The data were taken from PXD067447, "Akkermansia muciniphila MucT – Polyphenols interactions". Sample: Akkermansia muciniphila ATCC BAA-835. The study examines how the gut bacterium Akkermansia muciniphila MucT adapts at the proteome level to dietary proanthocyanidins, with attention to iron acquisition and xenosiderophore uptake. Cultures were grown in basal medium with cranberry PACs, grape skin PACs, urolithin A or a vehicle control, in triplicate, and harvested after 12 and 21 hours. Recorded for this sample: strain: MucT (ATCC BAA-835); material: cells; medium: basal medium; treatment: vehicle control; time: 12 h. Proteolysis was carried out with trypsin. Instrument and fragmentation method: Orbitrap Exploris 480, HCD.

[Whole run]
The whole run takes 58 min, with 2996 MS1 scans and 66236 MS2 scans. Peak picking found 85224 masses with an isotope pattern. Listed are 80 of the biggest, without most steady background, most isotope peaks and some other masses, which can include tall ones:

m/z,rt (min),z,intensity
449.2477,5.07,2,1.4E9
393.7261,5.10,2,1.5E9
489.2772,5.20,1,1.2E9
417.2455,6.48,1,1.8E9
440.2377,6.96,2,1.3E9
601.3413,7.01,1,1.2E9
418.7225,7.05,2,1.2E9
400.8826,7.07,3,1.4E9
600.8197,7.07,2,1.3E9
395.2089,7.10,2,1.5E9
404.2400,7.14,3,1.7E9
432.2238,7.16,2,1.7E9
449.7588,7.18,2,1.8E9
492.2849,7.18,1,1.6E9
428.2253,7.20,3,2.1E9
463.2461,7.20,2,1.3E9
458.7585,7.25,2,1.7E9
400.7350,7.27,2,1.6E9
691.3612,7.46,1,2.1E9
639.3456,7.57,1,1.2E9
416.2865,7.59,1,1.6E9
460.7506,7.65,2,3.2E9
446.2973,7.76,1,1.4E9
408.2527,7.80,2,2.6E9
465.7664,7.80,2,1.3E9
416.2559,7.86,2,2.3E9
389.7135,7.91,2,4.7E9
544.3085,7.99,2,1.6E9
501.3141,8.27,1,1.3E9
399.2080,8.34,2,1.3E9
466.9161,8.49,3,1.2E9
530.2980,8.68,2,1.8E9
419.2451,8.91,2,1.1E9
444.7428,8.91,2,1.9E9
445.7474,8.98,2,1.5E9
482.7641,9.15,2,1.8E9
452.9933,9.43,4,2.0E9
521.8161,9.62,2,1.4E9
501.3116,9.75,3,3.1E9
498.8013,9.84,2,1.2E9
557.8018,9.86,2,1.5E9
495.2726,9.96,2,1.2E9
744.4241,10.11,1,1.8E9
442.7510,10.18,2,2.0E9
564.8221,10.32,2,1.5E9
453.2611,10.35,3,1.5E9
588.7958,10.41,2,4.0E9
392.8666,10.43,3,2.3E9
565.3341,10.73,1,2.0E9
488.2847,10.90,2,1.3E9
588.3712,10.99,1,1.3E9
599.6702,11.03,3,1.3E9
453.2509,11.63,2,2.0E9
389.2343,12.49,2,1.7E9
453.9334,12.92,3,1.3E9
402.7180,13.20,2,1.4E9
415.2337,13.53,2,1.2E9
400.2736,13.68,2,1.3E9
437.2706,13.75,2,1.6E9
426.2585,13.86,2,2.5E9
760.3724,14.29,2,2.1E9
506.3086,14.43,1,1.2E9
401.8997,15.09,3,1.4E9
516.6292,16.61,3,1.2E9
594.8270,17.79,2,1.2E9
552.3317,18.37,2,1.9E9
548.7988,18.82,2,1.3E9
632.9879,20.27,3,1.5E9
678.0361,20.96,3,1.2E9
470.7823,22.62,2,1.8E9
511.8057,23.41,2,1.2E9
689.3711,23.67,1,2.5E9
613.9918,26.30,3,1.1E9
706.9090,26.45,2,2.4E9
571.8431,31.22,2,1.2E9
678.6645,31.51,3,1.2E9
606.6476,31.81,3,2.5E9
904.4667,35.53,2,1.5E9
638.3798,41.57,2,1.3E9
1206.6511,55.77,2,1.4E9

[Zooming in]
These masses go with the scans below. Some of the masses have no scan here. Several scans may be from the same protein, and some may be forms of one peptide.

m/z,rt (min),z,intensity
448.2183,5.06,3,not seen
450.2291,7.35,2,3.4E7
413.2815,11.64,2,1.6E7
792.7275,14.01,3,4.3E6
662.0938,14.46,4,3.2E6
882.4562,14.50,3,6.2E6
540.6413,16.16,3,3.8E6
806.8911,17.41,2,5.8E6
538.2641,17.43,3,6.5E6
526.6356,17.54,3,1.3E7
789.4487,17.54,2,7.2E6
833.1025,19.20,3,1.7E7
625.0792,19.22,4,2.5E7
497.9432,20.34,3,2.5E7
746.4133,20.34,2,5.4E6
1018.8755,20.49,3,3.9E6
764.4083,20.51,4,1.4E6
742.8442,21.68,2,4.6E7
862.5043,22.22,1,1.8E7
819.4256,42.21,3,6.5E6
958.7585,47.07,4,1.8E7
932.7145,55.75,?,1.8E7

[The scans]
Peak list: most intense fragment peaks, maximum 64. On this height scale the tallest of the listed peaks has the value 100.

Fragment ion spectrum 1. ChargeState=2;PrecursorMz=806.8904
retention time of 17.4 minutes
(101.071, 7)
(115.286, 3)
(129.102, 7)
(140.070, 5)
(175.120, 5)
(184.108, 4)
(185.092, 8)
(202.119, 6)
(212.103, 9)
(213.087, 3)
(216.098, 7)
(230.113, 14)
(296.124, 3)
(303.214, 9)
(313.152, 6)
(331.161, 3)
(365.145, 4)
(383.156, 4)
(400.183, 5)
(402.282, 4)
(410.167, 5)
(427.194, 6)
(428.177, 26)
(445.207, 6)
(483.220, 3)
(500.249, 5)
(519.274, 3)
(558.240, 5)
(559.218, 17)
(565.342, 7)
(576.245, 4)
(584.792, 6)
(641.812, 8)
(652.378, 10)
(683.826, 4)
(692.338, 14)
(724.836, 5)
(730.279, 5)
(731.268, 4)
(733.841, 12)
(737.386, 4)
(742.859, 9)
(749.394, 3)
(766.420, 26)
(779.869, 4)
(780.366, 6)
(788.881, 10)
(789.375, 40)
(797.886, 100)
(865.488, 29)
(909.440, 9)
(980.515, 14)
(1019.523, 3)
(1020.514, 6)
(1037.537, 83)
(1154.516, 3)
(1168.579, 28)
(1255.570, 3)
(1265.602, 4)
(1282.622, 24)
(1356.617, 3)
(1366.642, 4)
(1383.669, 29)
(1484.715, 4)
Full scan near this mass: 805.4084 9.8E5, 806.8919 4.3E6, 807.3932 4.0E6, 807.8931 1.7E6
Matched peaks: 303.214 (y2+); 402.282 (y3+); 565.342 (y4+); 652.378 (y5+); 766.420 (y6+); 865.488 (y7+); 980.515 (y8+); 1037.537 (y9+); 519.274 (y9++); 1168.579 (y10+); 584.792 (y10++); 1282.622 (y11+); 641.812 (y11++); 1383.669 (y12+); 692.338 (y12++); 1484.715 (y13+); 742.859 (y13++); 230.113 (b2+); 331.161 (b3+); 445.207 (b4+); 576.245 (b5+); 733.841 (b13++); 129.102 (y1-H2O+); 749.394 (y6-NH3+); 1019.523 (y9-H2O+); 1020.514 (y9-NH3+); 1265.602 (y11-NH3+); 1366.642 (y12-NH3+); 683.826 (y12-NH3++); 212.103 (b2-H2O+); 213.087 (b2-NH3+); 313.152 (b3-H2O+); 427.194 (b4-H2O+); 428.177 (b4-NH3+); 558.240 (b5-H2O+); 559.218 (b5-NH3+); 730.279 (b7-H2O+); 731.268 (b7-NH3+); 724.836 (b13-H2O++); 101.071 (a1+); 202.119 (a2+); 797.886 (precursor-H2O++); 216.098 (int TN); 365.145 (int NSY)
Assignment: QTTNMGDVNSYVRK
Posterior probability: 0.99
Protein: PDZ domain-containing protein (Amuc_2107, B2UPN8)

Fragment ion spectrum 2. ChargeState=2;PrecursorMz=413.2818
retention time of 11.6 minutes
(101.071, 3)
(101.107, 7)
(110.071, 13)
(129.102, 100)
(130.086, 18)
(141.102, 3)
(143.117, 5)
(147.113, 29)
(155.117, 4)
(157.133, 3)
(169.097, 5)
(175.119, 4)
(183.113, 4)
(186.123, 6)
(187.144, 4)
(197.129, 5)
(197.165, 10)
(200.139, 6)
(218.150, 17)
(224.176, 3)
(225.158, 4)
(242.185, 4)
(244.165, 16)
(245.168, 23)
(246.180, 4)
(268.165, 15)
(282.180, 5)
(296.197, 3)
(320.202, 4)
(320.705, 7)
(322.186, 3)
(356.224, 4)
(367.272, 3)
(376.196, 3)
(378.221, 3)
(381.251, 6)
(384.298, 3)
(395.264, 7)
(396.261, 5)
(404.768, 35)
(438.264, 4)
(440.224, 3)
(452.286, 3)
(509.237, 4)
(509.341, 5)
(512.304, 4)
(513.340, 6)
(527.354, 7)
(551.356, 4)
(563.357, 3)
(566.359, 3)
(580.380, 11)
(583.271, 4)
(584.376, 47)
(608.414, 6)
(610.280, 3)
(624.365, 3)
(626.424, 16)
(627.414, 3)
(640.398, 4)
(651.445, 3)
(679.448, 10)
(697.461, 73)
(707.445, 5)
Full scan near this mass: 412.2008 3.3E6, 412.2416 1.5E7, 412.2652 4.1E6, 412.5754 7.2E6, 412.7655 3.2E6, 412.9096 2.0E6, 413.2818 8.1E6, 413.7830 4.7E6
Matched peaks: 147.113 (y1+); 246.180 (y2+); 527.354 (y5+); 626.424 (y6+); 697.461 (y7+); 200.139 (b2+); 509.341 (b5+); 580.380 (b6+); 679.448 (b7+); 129.102 (y1-H2O+); 130.086 (y1-NH3+); 396.261 (y4-H2O+); 183.113 (b2-NH3+); 282.180 (b3-NH3+); 395.264 (b4-NH3+); 563.357 (b6-NH3+); 101.107 (a1+); 404.768 (precursor-NH3++); 268.165 (int PAV); 381.251 (int AVLP)
Assignment: KAVLPAVK
Posterior probability: 0.99
Protein: PDZ domain-containing protein (Amuc_2107, B2UPN8)

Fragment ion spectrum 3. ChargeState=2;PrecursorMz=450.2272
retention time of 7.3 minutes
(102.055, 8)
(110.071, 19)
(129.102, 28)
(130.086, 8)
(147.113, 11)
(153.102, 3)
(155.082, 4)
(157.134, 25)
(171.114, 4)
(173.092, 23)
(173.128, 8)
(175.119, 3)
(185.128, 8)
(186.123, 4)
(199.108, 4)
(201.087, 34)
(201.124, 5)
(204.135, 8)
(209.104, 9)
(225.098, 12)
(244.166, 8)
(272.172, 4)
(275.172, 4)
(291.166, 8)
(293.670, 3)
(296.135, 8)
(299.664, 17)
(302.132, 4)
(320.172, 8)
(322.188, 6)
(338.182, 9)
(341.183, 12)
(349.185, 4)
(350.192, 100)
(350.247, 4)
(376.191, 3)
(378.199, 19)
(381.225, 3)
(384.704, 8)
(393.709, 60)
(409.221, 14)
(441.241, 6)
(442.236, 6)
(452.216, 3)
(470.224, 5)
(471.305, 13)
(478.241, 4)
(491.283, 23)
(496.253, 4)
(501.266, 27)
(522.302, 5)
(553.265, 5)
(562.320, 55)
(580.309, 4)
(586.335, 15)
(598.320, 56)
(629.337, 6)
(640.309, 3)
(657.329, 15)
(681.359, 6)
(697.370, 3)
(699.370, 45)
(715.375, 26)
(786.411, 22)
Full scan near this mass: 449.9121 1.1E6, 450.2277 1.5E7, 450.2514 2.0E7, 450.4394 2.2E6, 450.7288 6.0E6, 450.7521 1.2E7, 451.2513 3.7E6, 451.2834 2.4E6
Matched peaks: 147.113 (y1+); 275.172 (y2+); 501.266 (y4+); 598.320 (y5+); 299.664 (y5++); 699.370 (y6+); 201.087 (b2+); 302.132 (b3+); 129.102 (y1-H2O+); 130.086 (y1-NH3+); 580.309 (y5-H2O+); 681.359 (y6-H2O+); 341.183 (y6-H2O++); 173.092 (a2+); 452.216 (int PPEQ); 102.055 (Imm-E)
Assignment: AETPPEQK
Posterior probability: 0.99
Protein: PDZ domain-containing protein (Amuc_2107, B2UPN8)
Likely also present: ISHAISSGK/2 at m/z 450.25, with 201.124 (b2+); 204.135 (y2+); 291.166 (y3+); 338.182 (b3+); 378.199 (y4+); 409.221 (b4+); 491.283 (y5+); 522.302 (b5+); 562.320 (y6+); 786.411 (y8+)

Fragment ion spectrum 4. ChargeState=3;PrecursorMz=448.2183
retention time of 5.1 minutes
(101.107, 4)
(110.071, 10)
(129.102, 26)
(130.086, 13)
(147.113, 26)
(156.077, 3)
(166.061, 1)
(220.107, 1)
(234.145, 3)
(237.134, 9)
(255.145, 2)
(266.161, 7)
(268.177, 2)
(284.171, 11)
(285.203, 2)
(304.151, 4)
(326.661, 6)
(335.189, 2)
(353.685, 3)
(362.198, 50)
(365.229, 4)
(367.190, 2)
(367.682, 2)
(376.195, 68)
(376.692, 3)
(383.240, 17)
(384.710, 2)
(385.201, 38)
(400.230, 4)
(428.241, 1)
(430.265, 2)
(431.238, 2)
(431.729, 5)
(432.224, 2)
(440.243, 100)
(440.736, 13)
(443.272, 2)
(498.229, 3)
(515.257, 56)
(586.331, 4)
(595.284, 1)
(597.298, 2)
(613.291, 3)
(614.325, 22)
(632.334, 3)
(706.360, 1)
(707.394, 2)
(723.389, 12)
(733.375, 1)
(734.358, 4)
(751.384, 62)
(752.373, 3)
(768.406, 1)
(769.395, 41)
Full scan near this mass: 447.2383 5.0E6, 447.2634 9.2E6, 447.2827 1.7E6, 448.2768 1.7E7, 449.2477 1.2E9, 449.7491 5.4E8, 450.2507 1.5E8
Matched peaks: no ion series assigned
Assignment: no peptide assigned

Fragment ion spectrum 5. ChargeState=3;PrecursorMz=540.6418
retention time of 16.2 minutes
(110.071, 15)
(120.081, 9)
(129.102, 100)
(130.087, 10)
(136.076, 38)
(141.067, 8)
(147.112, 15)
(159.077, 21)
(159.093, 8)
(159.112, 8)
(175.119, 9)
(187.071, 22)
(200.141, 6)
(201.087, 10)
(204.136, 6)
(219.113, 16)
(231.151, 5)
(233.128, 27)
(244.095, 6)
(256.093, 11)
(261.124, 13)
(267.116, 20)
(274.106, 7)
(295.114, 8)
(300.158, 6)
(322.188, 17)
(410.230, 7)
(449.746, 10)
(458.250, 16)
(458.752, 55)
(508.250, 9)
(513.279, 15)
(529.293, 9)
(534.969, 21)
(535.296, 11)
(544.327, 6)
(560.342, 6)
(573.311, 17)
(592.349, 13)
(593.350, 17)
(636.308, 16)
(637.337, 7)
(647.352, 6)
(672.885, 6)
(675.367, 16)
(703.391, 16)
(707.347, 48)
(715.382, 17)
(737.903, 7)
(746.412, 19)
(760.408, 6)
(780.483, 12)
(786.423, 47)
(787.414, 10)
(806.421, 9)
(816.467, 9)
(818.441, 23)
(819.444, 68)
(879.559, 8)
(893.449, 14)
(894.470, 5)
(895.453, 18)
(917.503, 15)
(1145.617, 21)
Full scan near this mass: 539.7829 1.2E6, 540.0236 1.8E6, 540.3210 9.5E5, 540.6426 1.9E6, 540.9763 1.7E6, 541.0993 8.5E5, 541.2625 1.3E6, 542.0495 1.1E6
Matched peaks: 147.112 (y1+); 231.151 (y3++); 816.467 (y6+); 917.503 (y7+); 1145.617 (y9+); 573.311 (y9++); 672.885 (y11++); 746.412 (y12++); 703.391 (b6+); 129.102 (y1-H2O+); 130.087 (y1-NH3+); 737.903 (y12-NH3++); 786.423 (b7-H2O+); 787.414 (b7-NH3+); 534.969 (precursor-NH3+++); 120.081 (Imm-F); 159.093 (Imm-W)
Assignment: KFAKPMTLNQWKK
Posterior probability: 0.99
Protein: PDZ domain-containing protein (Amuc_2107, B2UPN8)
Likely also present: DAGYDTAAIGK/2 at m/z 541.26, with 187.071 (b2+); 204.136 (y2+); 244.095 (b3+); 560.342 (y6+); 675.367 (y7+); 895.453 (y9+)

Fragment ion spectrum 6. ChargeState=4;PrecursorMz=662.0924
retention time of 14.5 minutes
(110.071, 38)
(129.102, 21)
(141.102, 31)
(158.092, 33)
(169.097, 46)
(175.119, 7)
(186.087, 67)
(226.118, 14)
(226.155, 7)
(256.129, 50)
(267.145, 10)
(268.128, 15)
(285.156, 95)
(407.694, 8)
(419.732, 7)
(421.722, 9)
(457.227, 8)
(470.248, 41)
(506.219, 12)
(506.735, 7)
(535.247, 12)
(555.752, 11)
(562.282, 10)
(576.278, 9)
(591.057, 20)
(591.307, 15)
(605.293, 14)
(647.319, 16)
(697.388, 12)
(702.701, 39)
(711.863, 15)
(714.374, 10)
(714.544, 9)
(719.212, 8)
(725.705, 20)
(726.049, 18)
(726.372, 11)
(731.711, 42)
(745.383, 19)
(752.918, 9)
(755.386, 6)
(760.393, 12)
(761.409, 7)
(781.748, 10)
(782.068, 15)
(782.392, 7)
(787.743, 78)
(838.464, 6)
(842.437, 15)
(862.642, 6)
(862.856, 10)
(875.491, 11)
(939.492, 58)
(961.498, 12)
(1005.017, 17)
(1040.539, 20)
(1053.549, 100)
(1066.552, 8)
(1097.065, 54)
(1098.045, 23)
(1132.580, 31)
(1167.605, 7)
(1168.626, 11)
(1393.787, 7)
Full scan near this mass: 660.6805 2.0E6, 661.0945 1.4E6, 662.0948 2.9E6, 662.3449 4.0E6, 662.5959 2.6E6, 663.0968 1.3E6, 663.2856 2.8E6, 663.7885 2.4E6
Matched peaks: 175.119 (y1+); 535.247 (y5+); 268.128 (y5++); 745.383 (y7+); 842.437 (y8+); 421.722 (y8++); 939.492 (y9+); 470.248 (y9++); 1040.539 (y10+); 1168.626 (y11+); 1393.787 (y13+); 697.388 (y13++); 875.491 (y16++); 961.498 (y18++); 1005.017 (y19++); 1053.549 (y20++); 702.701 (y20+++); 1097.065 (y21++); 731.711 (y21+++); 1132.580 (y22++); 755.386 (y22+++); 787.743 (y23+++); 591.057 (y23++++); 186.087 (b2+); 285.156 (b3+); 752.918 (y14-NH3++); 267.145 (b3-H2O+); 158.092 (a2+); 141.102 (int PA-CO); 169.097 (int PA); 226.118 (int QP); 226.155 (int PK); 256.129 (int PAS); 591.307 (y23++++ iso1)
Assignment: NAVPASPSGDVEQPKKTPPPISSGER
Posterior probability: 0.99
Protein: PDZ domain-containing protein (Amuc_2107, B2UPN8)

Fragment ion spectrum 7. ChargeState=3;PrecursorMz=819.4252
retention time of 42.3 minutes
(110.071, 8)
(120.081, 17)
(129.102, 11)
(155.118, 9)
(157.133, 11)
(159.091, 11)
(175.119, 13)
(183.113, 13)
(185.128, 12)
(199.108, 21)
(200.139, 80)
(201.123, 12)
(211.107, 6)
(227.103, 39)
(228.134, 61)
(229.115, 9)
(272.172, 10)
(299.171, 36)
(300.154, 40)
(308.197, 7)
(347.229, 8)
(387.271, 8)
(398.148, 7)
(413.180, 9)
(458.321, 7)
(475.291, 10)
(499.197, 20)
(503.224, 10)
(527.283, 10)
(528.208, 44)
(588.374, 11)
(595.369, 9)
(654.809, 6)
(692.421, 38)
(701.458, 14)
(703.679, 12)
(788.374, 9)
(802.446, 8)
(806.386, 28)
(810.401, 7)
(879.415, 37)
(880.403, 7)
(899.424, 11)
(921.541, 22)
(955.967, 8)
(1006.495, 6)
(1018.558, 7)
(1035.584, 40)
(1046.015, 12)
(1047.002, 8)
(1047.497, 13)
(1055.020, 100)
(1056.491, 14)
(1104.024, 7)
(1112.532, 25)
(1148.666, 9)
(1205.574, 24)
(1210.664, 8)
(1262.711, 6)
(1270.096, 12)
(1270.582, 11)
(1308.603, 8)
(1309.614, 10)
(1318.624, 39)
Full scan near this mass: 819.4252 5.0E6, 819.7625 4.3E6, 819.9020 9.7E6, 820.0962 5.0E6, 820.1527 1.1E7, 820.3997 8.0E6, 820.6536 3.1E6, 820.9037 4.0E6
Matched peaks: 347.229 (y3+); 475.291 (y4+); 588.374 (y5+); 701.458 (y6+); 921.541 (y8+); 1035.584 (y9+); 1148.666 (y10+); 1262.711 (y11+); 398.148 (b3+); 499.197 (b4+); 806.386 (b7+); 1047.497 (b10+); 1308.603 (b12+); 654.809 (b12++); 129.102 (y1-H2O+); 1018.558 (y9-NH3+); 788.374 (b7-H2O+); 1047.002 (b19-NH3++); 308.197 (int PPL); 503.224 (int PSGFN); 110.071 (Imm-H); 120.081 (Imm-F); 1309.614 (b12+ iso1)
Assignment: MEHTPPLPSGFNINGYLIQSLK
Posterior probability: 0.99
Protein: PDZ domain-containing protein (Amuc_2107, B2UPN8)

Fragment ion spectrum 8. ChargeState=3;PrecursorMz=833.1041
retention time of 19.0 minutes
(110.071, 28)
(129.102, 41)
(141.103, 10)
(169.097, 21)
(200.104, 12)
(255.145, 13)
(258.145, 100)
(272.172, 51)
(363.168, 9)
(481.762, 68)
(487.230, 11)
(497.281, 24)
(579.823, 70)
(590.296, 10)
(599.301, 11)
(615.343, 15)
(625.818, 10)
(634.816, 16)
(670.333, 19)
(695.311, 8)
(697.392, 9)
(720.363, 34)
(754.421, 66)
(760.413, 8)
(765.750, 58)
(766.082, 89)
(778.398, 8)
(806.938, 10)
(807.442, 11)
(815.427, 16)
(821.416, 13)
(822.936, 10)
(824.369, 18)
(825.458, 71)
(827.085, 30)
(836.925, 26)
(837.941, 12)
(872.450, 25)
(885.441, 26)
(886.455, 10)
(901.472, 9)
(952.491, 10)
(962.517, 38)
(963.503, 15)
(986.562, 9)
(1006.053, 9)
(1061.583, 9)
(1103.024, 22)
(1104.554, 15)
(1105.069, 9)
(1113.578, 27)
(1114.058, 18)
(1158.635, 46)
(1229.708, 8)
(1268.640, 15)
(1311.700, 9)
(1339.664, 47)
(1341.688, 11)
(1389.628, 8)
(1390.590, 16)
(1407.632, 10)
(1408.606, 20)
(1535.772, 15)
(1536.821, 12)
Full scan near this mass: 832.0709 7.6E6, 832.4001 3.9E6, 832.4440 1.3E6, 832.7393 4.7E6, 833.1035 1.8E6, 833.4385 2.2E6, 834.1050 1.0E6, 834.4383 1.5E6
Matched peaks: 272.172 (y2+); 497.281 (y4+); 697.392 (y6+); 754.421 (y7+); 825.458 (y8+); 962.517 (y9+); 481.762 (y9++); 1061.583 (y10+); 1158.635 (y11+); 579.823 (y11++); 615.343 (y12++); 806.938 (y17++); 1006.053 (y21++); 765.750 (y23+++); 487.230 (b4+); 885.441 (b8+); 599.301 (b12++); 1268.640 (b13+); 634.816 (b13++); 1339.664 (b14+); 670.333 (b14++); 1535.772 (b16+); 836.925 (b17++); 872.450 (b18++); 1113.578 (b23++); 255.145 (y2-NH3+); 807.442 (y8-H2O+); 590.296 (b12-H2O++); 625.818 (b13-H2O++); 1104.554 (b23-H2O++); 1105.069 (b23-NH3++); 827.085 (precursor-H2O+++); 141.103 (int AP-CO); 169.097 (int AP); 200.104 (int GAA); 258.145 (int GSL); 110.071 (Imm-H); 766.082 (y23+++ iso1)
Assignment: SDQRPLSTPGTGAAPVHAGSLPQPR
Posterior probability: 0.99
Protein: PDZ domain-containing protein (Amuc_2107, B2UPN8)

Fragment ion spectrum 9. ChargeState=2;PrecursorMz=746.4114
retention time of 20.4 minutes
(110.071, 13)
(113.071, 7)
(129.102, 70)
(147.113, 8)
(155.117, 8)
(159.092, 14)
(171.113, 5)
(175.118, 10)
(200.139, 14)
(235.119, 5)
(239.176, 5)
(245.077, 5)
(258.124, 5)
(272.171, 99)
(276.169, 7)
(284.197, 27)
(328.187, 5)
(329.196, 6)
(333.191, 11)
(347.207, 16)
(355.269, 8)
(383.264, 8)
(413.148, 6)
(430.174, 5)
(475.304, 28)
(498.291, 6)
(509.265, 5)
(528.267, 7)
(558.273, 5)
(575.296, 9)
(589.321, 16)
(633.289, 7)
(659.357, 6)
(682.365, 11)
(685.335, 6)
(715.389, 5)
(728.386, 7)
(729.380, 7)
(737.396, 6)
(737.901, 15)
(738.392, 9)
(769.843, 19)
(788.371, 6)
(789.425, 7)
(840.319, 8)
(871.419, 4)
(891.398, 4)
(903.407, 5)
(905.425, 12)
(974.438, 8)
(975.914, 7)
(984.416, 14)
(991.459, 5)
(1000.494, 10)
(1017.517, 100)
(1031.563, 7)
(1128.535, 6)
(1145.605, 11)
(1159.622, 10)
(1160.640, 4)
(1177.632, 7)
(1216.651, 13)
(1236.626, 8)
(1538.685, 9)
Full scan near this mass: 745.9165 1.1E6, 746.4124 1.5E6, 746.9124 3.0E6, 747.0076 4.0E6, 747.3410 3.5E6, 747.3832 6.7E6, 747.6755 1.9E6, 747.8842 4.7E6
Relative to scan 5, this peptide measures about 128.10 Da lighter. Shared peaks include scan 5's y1+. Moved by the same mass, divided by the ion's charge: that scan's y7+ to 789.425 (y6+ here), y9+ to 1017.517 (y8+ here), y9++ to 509.265 (y8++ here), y12++ to 682.365 (y11++ here).
Matched peaks: 147.113 (y1+); 333.191 (y2+); 575.296 (y4+); 789.425 (y6+); 1017.517 (y8+); 509.265 (y8++); 1145.605 (y9+); 1216.651 (y10+); 682.365 (y11++); 276.169 (b2+); 347.207 (b3+); 475.304 (b4+); 1031.563 (b9+); 1159.622 (b10+); 129.102 (y1-H2O+); 558.273 (y4-NH3+); 1000.494 (y8-NH3+); 329.196 (b3-H2O+); 737.396 (precursor-H2O++); 737.901 (precursor-NH3++); 685.335 (int PMTLNQ); 159.092 (Imm-W)
Assignment: KFAKPMTLNQWK
Posterior probability: 0.99
Protein: PDZ domain-containing protein (Amuc_2107, B2UPN8)
Likely also present: WAGDPHVEVHHADGASWDPR/3 at m/z 747.01, with 175.118 (y1+); 258.124 (b2+); 272.171 (y2+); 430.174 (b4+); 788.371 (y7+); 974.438 (y9+); 991.459 (b9+)

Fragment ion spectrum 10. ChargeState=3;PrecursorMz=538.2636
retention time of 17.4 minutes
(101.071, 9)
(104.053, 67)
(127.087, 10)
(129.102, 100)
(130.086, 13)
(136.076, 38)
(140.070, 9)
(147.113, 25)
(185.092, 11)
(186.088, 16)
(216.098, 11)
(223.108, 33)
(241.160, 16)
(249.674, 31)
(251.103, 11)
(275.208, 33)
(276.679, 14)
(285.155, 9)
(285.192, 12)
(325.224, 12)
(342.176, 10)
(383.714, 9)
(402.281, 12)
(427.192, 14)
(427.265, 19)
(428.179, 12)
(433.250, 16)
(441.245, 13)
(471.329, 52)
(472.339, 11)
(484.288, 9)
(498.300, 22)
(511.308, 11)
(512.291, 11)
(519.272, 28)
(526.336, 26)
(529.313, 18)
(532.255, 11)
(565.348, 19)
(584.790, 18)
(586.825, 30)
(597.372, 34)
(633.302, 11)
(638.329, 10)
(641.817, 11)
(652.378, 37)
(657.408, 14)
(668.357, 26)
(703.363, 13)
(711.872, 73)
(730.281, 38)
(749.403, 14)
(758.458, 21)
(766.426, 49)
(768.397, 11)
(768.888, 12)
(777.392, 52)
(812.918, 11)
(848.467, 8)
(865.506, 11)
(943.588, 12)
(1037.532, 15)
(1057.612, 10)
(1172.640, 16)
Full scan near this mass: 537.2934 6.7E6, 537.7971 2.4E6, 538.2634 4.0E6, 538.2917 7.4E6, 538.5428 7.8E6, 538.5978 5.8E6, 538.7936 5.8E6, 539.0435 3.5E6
The same neutral mass as scan 1, in a different charge state and at about the same time. Shared peaks include that scan's y4+, y5+, y6+, y7+, y9+, y9++, y10++ and y11++.
Matched peaks: 147.113 (y1+); 402.281 (y3+); 565.348 (y4+); 652.378 (y5+); 766.426 (y6+); 383.714 (y6++); 865.506 (y7+); 433.250 (y7++); 1037.532 (y9+); 519.272 (y9++); 584.790 (y10++); 641.817 (y11++); 129.102 (y1-H2O+); 130.086 (y1-NH3+); 749.403 (y6-NH3+); 848.467 (y7-NH3+); 633.302 (y11-NH3++); 427.192 (b4-H2O+); 428.179 (b4-NH3+); 730.281 (b7-H2O+); 101.071 (a1+); 532.255 (precursor-H2O+++); 104.053 (Imm-M); 136.076 (Imm-Y)
Assignment: QTTNMGDVNSYVRK
Posterior probability: 0.99
Protein: PDZ domain-containing protein (Amuc_2107, B2UPN8)
Likely also present: IKGQVAMSYDNGKTWPVKK/4 at m/z 538.29, with 275.208 (y2+); 427.265 (b4+); 471.329 (y4+); 526.336 (b5+); 597.372 (b6+); 657.408 (y5+); 758.458 (y6+); 1057.612 (y9+); 1172.640 (y10+)

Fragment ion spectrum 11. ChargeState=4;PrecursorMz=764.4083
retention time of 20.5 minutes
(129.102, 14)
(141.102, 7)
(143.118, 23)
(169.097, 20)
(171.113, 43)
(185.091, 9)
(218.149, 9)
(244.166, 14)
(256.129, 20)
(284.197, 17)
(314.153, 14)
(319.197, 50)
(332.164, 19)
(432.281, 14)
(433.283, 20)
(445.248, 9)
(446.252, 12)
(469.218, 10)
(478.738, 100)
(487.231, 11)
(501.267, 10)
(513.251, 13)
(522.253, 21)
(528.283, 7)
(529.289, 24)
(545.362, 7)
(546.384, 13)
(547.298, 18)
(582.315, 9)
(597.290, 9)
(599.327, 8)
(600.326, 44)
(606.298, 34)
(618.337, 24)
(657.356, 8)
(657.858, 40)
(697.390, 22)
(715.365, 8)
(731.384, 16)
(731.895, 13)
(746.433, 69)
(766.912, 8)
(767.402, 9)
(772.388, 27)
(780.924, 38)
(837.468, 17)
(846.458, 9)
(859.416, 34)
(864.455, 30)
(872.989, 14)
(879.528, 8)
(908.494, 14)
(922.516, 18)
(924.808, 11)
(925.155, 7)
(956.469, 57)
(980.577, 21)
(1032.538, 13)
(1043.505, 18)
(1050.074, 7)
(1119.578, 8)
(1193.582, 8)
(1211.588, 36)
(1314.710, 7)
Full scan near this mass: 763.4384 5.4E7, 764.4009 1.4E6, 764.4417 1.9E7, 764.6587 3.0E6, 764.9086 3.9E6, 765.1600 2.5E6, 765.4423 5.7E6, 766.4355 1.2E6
Matched peaks: 244.166 (y2+); 501.267 (y4+); 715.365 (y6+); 772.388 (y7+); 859.416 (y8+); 956.469 (y9+); 478.738 (y9++); 1043.505 (y10+); 522.253 (y10++); 1211.588 (y12+); 606.298 (y12++); 171.113 (b2+); 284.197 (b3+); 879.528 (b9+); 980.577 (b10+); 837.468 (b16++); 872.989 (b17++); 922.516 (b18++); 1050.074 (b21++); 129.102 (y1-H2O+); 513.251 (y10-H2O++); 1193.582 (y12-H2O+); 597.290 (y12-H2O++); 143.118 (a2+); 141.102 (int PA-CO); 169.097 (int PA); 185.091 (int SP); 256.129 (int PAS)
Assignment: AVLPAVKAETPPEQKNAVPASPSGDVEQPK
Posterior probability: 0.99
Protein: PDZ domain-containing protein (Amuc_2107, B2UPN8)

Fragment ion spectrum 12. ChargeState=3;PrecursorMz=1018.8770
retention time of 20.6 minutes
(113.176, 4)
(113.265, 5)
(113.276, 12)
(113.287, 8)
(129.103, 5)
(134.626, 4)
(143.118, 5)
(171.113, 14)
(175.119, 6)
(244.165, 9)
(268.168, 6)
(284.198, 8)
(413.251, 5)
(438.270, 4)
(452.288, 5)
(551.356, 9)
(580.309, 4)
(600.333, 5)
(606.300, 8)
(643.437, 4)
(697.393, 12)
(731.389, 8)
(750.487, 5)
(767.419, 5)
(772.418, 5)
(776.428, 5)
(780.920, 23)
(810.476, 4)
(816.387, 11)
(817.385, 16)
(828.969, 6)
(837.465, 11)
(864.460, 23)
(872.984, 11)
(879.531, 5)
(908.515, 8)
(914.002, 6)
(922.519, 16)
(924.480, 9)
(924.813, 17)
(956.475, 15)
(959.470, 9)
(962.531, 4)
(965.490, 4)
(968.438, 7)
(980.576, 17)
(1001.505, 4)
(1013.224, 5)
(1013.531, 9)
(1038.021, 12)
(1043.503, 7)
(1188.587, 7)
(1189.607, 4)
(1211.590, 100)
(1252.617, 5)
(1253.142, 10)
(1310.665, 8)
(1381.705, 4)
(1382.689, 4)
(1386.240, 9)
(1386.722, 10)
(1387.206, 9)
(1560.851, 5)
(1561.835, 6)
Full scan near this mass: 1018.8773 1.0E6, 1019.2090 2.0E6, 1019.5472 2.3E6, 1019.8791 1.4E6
The same neutral mass as scan 11, in a different charge state and at about the same time. Shared peaks include that scan's b16++, b17++, b18++, y2+, y9+, y10+, y12+ and y12++.
Matched peaks: 244.165 (y2+); 600.333 (y5+); 956.475 (y9+); 1043.503 (y10+); 1211.590 (y12+); 606.300 (y12++); 1310.665 (y13+); 1381.705 (y14+); 1038.021 (y20++); 1188.587 (y23++); 924.480 (y27+++); 171.113 (b2+); 284.198 (b3+); 452.288 (b5+); 551.356 (b6+); 750.487 (b8+); 879.531 (b9+); 980.576 (b10+); 837.465 (b16++); 872.984 (b17++); 922.519 (b18++); 129.103 (y1-H2O+); 864.460 (b17-NH3++); 914.002 (b18-NH3++); 962.531 (b19-NH3++); 143.118 (a2+); 268.168 (int PAV); 413.251 (int KNAV); 580.309 (int PPEQK); 924.813 (y27+++ iso1)
Assignment: AVLPAVKAETPPEQKNAVPASPSGDVEQPK
Posterior probability: 0.99
Protein: PDZ domain-containing protein (Amuc_2107, B2UPN8)

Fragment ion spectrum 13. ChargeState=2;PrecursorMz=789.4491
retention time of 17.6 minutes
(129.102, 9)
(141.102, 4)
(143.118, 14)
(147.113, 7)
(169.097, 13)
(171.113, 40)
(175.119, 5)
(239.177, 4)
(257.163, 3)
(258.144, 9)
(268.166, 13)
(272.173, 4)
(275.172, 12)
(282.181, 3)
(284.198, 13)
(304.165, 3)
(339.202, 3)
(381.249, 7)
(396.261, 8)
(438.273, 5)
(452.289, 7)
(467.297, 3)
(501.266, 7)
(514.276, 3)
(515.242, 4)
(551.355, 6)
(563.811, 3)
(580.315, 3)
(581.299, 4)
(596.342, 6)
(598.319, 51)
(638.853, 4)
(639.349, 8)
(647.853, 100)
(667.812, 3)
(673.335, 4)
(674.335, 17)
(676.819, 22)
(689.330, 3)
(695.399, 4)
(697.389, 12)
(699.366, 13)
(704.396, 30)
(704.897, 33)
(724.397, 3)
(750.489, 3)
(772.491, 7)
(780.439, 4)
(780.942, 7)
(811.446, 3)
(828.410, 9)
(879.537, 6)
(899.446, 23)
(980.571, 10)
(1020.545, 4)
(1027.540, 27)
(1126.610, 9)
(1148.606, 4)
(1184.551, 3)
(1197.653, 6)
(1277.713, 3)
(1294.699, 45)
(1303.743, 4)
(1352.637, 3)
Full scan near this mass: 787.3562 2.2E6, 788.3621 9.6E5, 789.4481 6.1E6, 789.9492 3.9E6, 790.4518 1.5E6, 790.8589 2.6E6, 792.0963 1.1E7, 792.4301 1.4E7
Compared with scan 3, this peptide measures about 678.44 Da heavier. Shared peaks include scan 3's y1+, y2+, y4+, y5+ and y6+. Shifted by that mass: scan 3's b2+ to 879.537 (b9+ here), b3+ to 980.571 (b10+ here).
Matched peaks: 147.113 (y1+); 275.172 (y2+); 501.266 (y4+); 598.319 (y5+); 699.366 (y6+); 828.410 (y7+); 899.446 (y8+); 1027.540 (y9+); 514.276 (y9++); 1126.610 (y10+); 563.811 (y10++); 1197.653 (y11+); 1294.699 (y12+); 647.853 (y12++); 704.396 (y13++); 171.113 (b2+); 284.198 (b3+); 381.249 (b4+); 452.289 (b5+); 551.355 (b6+); 750.489 (b8+); 879.537 (b9+); 980.571 (b10+); 129.102 (y1-H2O+); 257.163 (y2-H2O+); 258.144 (y2-NH3+); 580.315 (y5-H2O+); 581.299 (y5-NH3+); 638.853 (y12-H2O++); 143.118 (a2+); 780.439 (precursor-H2O++); 780.942 (precursor-NH3++); 141.102 (int PA-CO); 169.097 (int PA); 268.166 (int PAV); 282.181 (int LPA); 396.261 (int PAVK); 467.297 (int PAVKA); 596.342 (int PAVKAE); 704.897 (y13++ iso1)
Assignment: AVLPAVKAETPPEQK
Posterior probability: 0.99
Protein: PDZ domain-containing protein (Amuc_2107, B2UPN8)

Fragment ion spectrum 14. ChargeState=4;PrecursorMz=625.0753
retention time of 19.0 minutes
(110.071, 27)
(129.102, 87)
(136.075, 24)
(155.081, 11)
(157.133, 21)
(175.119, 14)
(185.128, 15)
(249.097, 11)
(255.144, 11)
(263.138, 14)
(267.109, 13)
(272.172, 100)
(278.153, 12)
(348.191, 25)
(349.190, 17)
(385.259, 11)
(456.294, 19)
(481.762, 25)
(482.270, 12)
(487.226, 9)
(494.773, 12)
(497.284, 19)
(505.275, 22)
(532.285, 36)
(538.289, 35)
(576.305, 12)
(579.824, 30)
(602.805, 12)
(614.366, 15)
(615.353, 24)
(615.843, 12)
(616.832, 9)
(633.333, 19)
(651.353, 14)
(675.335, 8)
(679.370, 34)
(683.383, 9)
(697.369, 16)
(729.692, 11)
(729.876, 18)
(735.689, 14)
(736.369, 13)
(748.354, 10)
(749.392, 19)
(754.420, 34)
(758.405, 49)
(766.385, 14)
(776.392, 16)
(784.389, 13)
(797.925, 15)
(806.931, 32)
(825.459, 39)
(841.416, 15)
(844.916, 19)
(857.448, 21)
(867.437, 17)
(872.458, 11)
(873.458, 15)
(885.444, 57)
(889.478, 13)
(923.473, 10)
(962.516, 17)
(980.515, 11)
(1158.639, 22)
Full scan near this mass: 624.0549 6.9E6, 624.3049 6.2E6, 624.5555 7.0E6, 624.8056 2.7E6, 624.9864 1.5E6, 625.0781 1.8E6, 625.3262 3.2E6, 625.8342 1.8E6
Same neutral mass as scan 8, at another charge and at about the same time. The peaks in common include scan 8's y4+, y7+, y8+, y9+, y9++, y11+, y11++ and y17++.
Matched peaks: 175.119 (y1+); 272.172 (y2+); 497.284 (y4+); 754.420 (y7+); 825.459 (y8+); 962.516 (y9+); 481.762 (y9++); 1158.639 (y11+); 579.824 (y11++); 679.370 (y14++); 758.405 (y16++); 806.931 (y17++); 538.289 (y17+++); 857.448 (y18++); 487.226 (b4+); 697.369 (b6+); 784.389 (b7+); 885.444 (b8+); 255.144 (y2-NH3+); 797.925 (y17-H2O++); 766.385 (b7-H2O+); 867.437 (b8-H2O+); 155.081 (int PG); 110.071 (Imm-H)
Assignment: SDQRPLSTPGTGAAPVHAGSLPQPR
Posterior probability: 0.90
Protein: PDZ domain-containing protein (Amuc_2107, B2UPN8)
Likely also present: YKDADGKNQFCHTLNGSGTALPR/4 at m/z 624.05, with 385.259 (y3+); 456.294 (y4+); 614.366 (y6+); 872.458 (y9+)

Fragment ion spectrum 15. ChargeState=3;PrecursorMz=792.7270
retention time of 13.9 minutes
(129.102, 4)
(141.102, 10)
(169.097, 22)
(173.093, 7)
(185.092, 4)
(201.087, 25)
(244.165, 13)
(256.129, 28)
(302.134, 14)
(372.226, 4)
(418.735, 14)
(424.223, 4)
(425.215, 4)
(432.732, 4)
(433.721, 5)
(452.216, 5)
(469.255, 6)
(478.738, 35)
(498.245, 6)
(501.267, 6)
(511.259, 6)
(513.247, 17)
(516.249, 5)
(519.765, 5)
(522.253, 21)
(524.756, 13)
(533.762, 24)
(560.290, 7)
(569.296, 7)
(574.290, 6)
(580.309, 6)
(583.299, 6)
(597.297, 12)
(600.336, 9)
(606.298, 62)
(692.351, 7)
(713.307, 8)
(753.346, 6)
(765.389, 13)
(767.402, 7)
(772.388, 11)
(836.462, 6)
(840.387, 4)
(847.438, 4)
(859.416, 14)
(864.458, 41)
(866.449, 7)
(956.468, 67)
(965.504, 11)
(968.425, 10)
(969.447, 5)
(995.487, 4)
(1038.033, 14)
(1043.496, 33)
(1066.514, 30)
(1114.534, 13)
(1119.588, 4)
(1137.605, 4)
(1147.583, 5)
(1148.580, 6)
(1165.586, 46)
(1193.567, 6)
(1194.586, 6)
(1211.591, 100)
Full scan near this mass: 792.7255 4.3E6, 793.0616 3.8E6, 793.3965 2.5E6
Against scan 11, the neutral mass is about 678.44 Da lighter. The peaks in common include scan 11's y7+, y8+, y9+, y9++, y10+, y10++, y12+ and y12++. Shifted by that mass, divided by the ion's charge: that scan's b9+ to 201.087 (b2+ here), b10+ to 302.134 (b3+ here), b16++ to 498.245 (b9++ here), b17++ to 533.762 (b10++ here), b18++ to 583.299 (b11++ here).
Matched peaks: 244.165 (y2+); 372.226 (y3+); 501.267 (y4+); 600.336 (y5+); 772.388 (y7+); 859.416 (y8+); 956.468 (y9+); 478.738 (y9++); 1043.496 (y10+); 522.253 (y10++); 1114.534 (y11+); 1211.591 (y12+); 606.298 (y12++); 1038.033 (y20++); 692.351 (y20+++); 201.087 (b2+); 302.134 (b3+); 753.346 (b7+); 995.487 (b9+); 498.245 (b9++); 1066.514 (b10+); 533.762 (b10++); 1165.586 (b11+); 583.299 (b11++); 129.102 (y1-H2O+); 513.247 (y10-H2O++); 1193.567 (y12-H2O+); 597.297 (y12-H2O++); 524.756 (b10-H2O++); 1147.583 (b11-H2O+); 574.290 (b11-H2O++); 173.093 (a2+); 141.102 (int PA-CO); 169.097 (int PA); 185.092 (int SP); 256.129 (int PAS); 452.216 (int PPEQ); 580.309 (int PPEQK); 1148.580 (b11-H2O+ iso1)
Assignment: AETPPEQKNAVPASPSGDVEQPK
Posterior probability: 0.99
Protein: PDZ domain-containing protein (Amuc_2107, B2UPN8)

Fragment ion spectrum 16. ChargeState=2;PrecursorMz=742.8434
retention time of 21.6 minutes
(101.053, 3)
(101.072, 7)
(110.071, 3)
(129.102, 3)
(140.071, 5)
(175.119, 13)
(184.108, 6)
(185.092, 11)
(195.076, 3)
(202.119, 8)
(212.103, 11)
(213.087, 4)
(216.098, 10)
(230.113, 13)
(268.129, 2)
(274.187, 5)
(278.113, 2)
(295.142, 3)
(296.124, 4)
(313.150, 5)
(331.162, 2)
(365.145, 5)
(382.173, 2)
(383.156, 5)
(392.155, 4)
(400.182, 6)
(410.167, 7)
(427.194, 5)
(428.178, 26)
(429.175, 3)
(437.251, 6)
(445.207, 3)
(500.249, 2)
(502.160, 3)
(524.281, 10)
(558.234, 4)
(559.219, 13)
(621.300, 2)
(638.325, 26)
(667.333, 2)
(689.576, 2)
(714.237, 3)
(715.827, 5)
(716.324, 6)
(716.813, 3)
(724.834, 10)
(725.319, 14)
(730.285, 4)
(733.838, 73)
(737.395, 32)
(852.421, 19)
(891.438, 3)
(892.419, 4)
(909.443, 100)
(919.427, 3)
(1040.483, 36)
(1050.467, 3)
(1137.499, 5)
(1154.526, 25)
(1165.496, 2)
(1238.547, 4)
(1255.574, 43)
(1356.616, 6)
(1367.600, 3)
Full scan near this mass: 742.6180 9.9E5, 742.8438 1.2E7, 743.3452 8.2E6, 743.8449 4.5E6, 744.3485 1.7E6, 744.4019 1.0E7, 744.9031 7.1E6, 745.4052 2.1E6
Compared with scan 1, this peptide measures about 128.09 Da lighter. The peaks in common include that scan's b2+, b3+ and b4+. Moved by the same mass: scan 1's y2+ to 175.119 (y1+ here), y3+ to 274.187 (y2+ here), y4+ to 437.251 (y3+ here), y5+ to 524.281 (y4+ here), y6+ to 638.325 (y5+ here).
Matched peaks: 175.119 (y1+); 274.187 (y2+); 437.251 (y3+); 524.281 (y4+); 638.325 (y5+); 737.395 (y6+); 852.421 (y7+); 909.443 (y8+); 1040.483 (y9+); 1154.526 (y10+); 1255.574 (y11+); 1356.616 (y12+); 230.113 (b2+); 331.162 (b3+); 445.207 (b4+); 621.300 (y5-NH3+); 891.438 (y8-H2O+); 892.419 (y8-NH3+); 1137.499 (y10-NH3+); 1238.547 (y11-NH3+); 212.103 (b2-H2O+); 213.087 (b2-NH3+); 313.150 (b3-H2O+); 427.194 (b4-H2O+); 428.178 (b4-NH3+); 558.234 (b5-H2O+); 559.219 (b5-NH3+); 730.285 (b7-H2O+); 101.072 (a1+); 202.119 (a2+); 733.838 (precursor-H2O++); 216.098 (int TN); 365.145 (int NSY)
Assignment: QTTNMGDVNSYVR
Posterior probability: 0.99
Protein: PDZ domain-containing protein (Amuc_2107, B2UPN8)

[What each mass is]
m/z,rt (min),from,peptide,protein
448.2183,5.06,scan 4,not assigned,-
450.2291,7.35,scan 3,AETPPEQK,PDZ domain-containing protein (B2UPN8)
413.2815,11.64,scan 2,KAVLPAVK,PDZ domain-containing protein (B2UPN8)
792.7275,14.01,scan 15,AETPPEQKNAVPASPSGDVEQPK,PDZ domain-containing protein (B2UPN8)
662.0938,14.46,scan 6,NAVPASPSGDVEQPKKTPPPISSGER,PDZ domain-containing protein (B2UPN8)
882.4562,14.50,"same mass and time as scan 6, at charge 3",NAVPASPSGDVEQPKKTPPPISSGER,PDZ domain-containing protein (B2UPN8)
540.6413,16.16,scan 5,KFAKPMTLNQWKK,PDZ domain-containing protein (B2UPN8)
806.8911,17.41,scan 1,QTTNMGDVNSYVRK,PDZ domain-containing protein (B2UPN8)
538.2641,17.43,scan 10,QTTNMGDVNSYVRK,PDZ domain-containing protein (B2UPN8)
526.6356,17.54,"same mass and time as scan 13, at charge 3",AVLPAVKAETPPEQK,PDZ domain-containing protein (B2UPN8)
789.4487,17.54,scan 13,AVLPAVKAETPPEQK,PDZ domain-containing protein (B2UPN8)
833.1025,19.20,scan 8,SDQRPLSTPGTGAAPVHAGSLPQPR,PDZ domain-containing protein (B2UPN8)
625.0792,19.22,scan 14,SDQRPLSTPGTGAAPVHAGSLPQPR,PDZ domain-containing protein (B2UPN8)
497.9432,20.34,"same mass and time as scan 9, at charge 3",KFAKPMTLNQWK,PDZ domain-containing protein (B2UPN8)
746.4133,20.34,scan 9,KFAKPMTLNQWK,PDZ domain-containing protein (B2UPN8)
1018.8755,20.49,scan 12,AVLPAVKAETPPEQKNAVPASPSGDVEQPK,PDZ domain-containing protein (B2UPN8)
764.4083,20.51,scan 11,AVLPAVKAETPPEQKNAVPASPSGDVEQPK,PDZ domain-containing protein (B2UPN8)
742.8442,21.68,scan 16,QTTNMGDVNSYVR,PDZ domain-containing protein (B2UPN8)
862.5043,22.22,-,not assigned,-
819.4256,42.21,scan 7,MEHTPPLPSGFNINGYLIQSLK,PDZ domain-containing protein (B2UPN8)
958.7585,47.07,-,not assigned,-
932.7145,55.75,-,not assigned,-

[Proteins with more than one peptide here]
- Scans 1, 2, 3, 5, 6, 7, 8, 9, 10, 11, 12, 13, 14, 15 and 16: 12 peptides of PDZ domain-containing protein (Amuc_2107, B2UPN8). These scans cover residues 1-22, 127-151, 208-249 and 318-343 of its 1458 residues.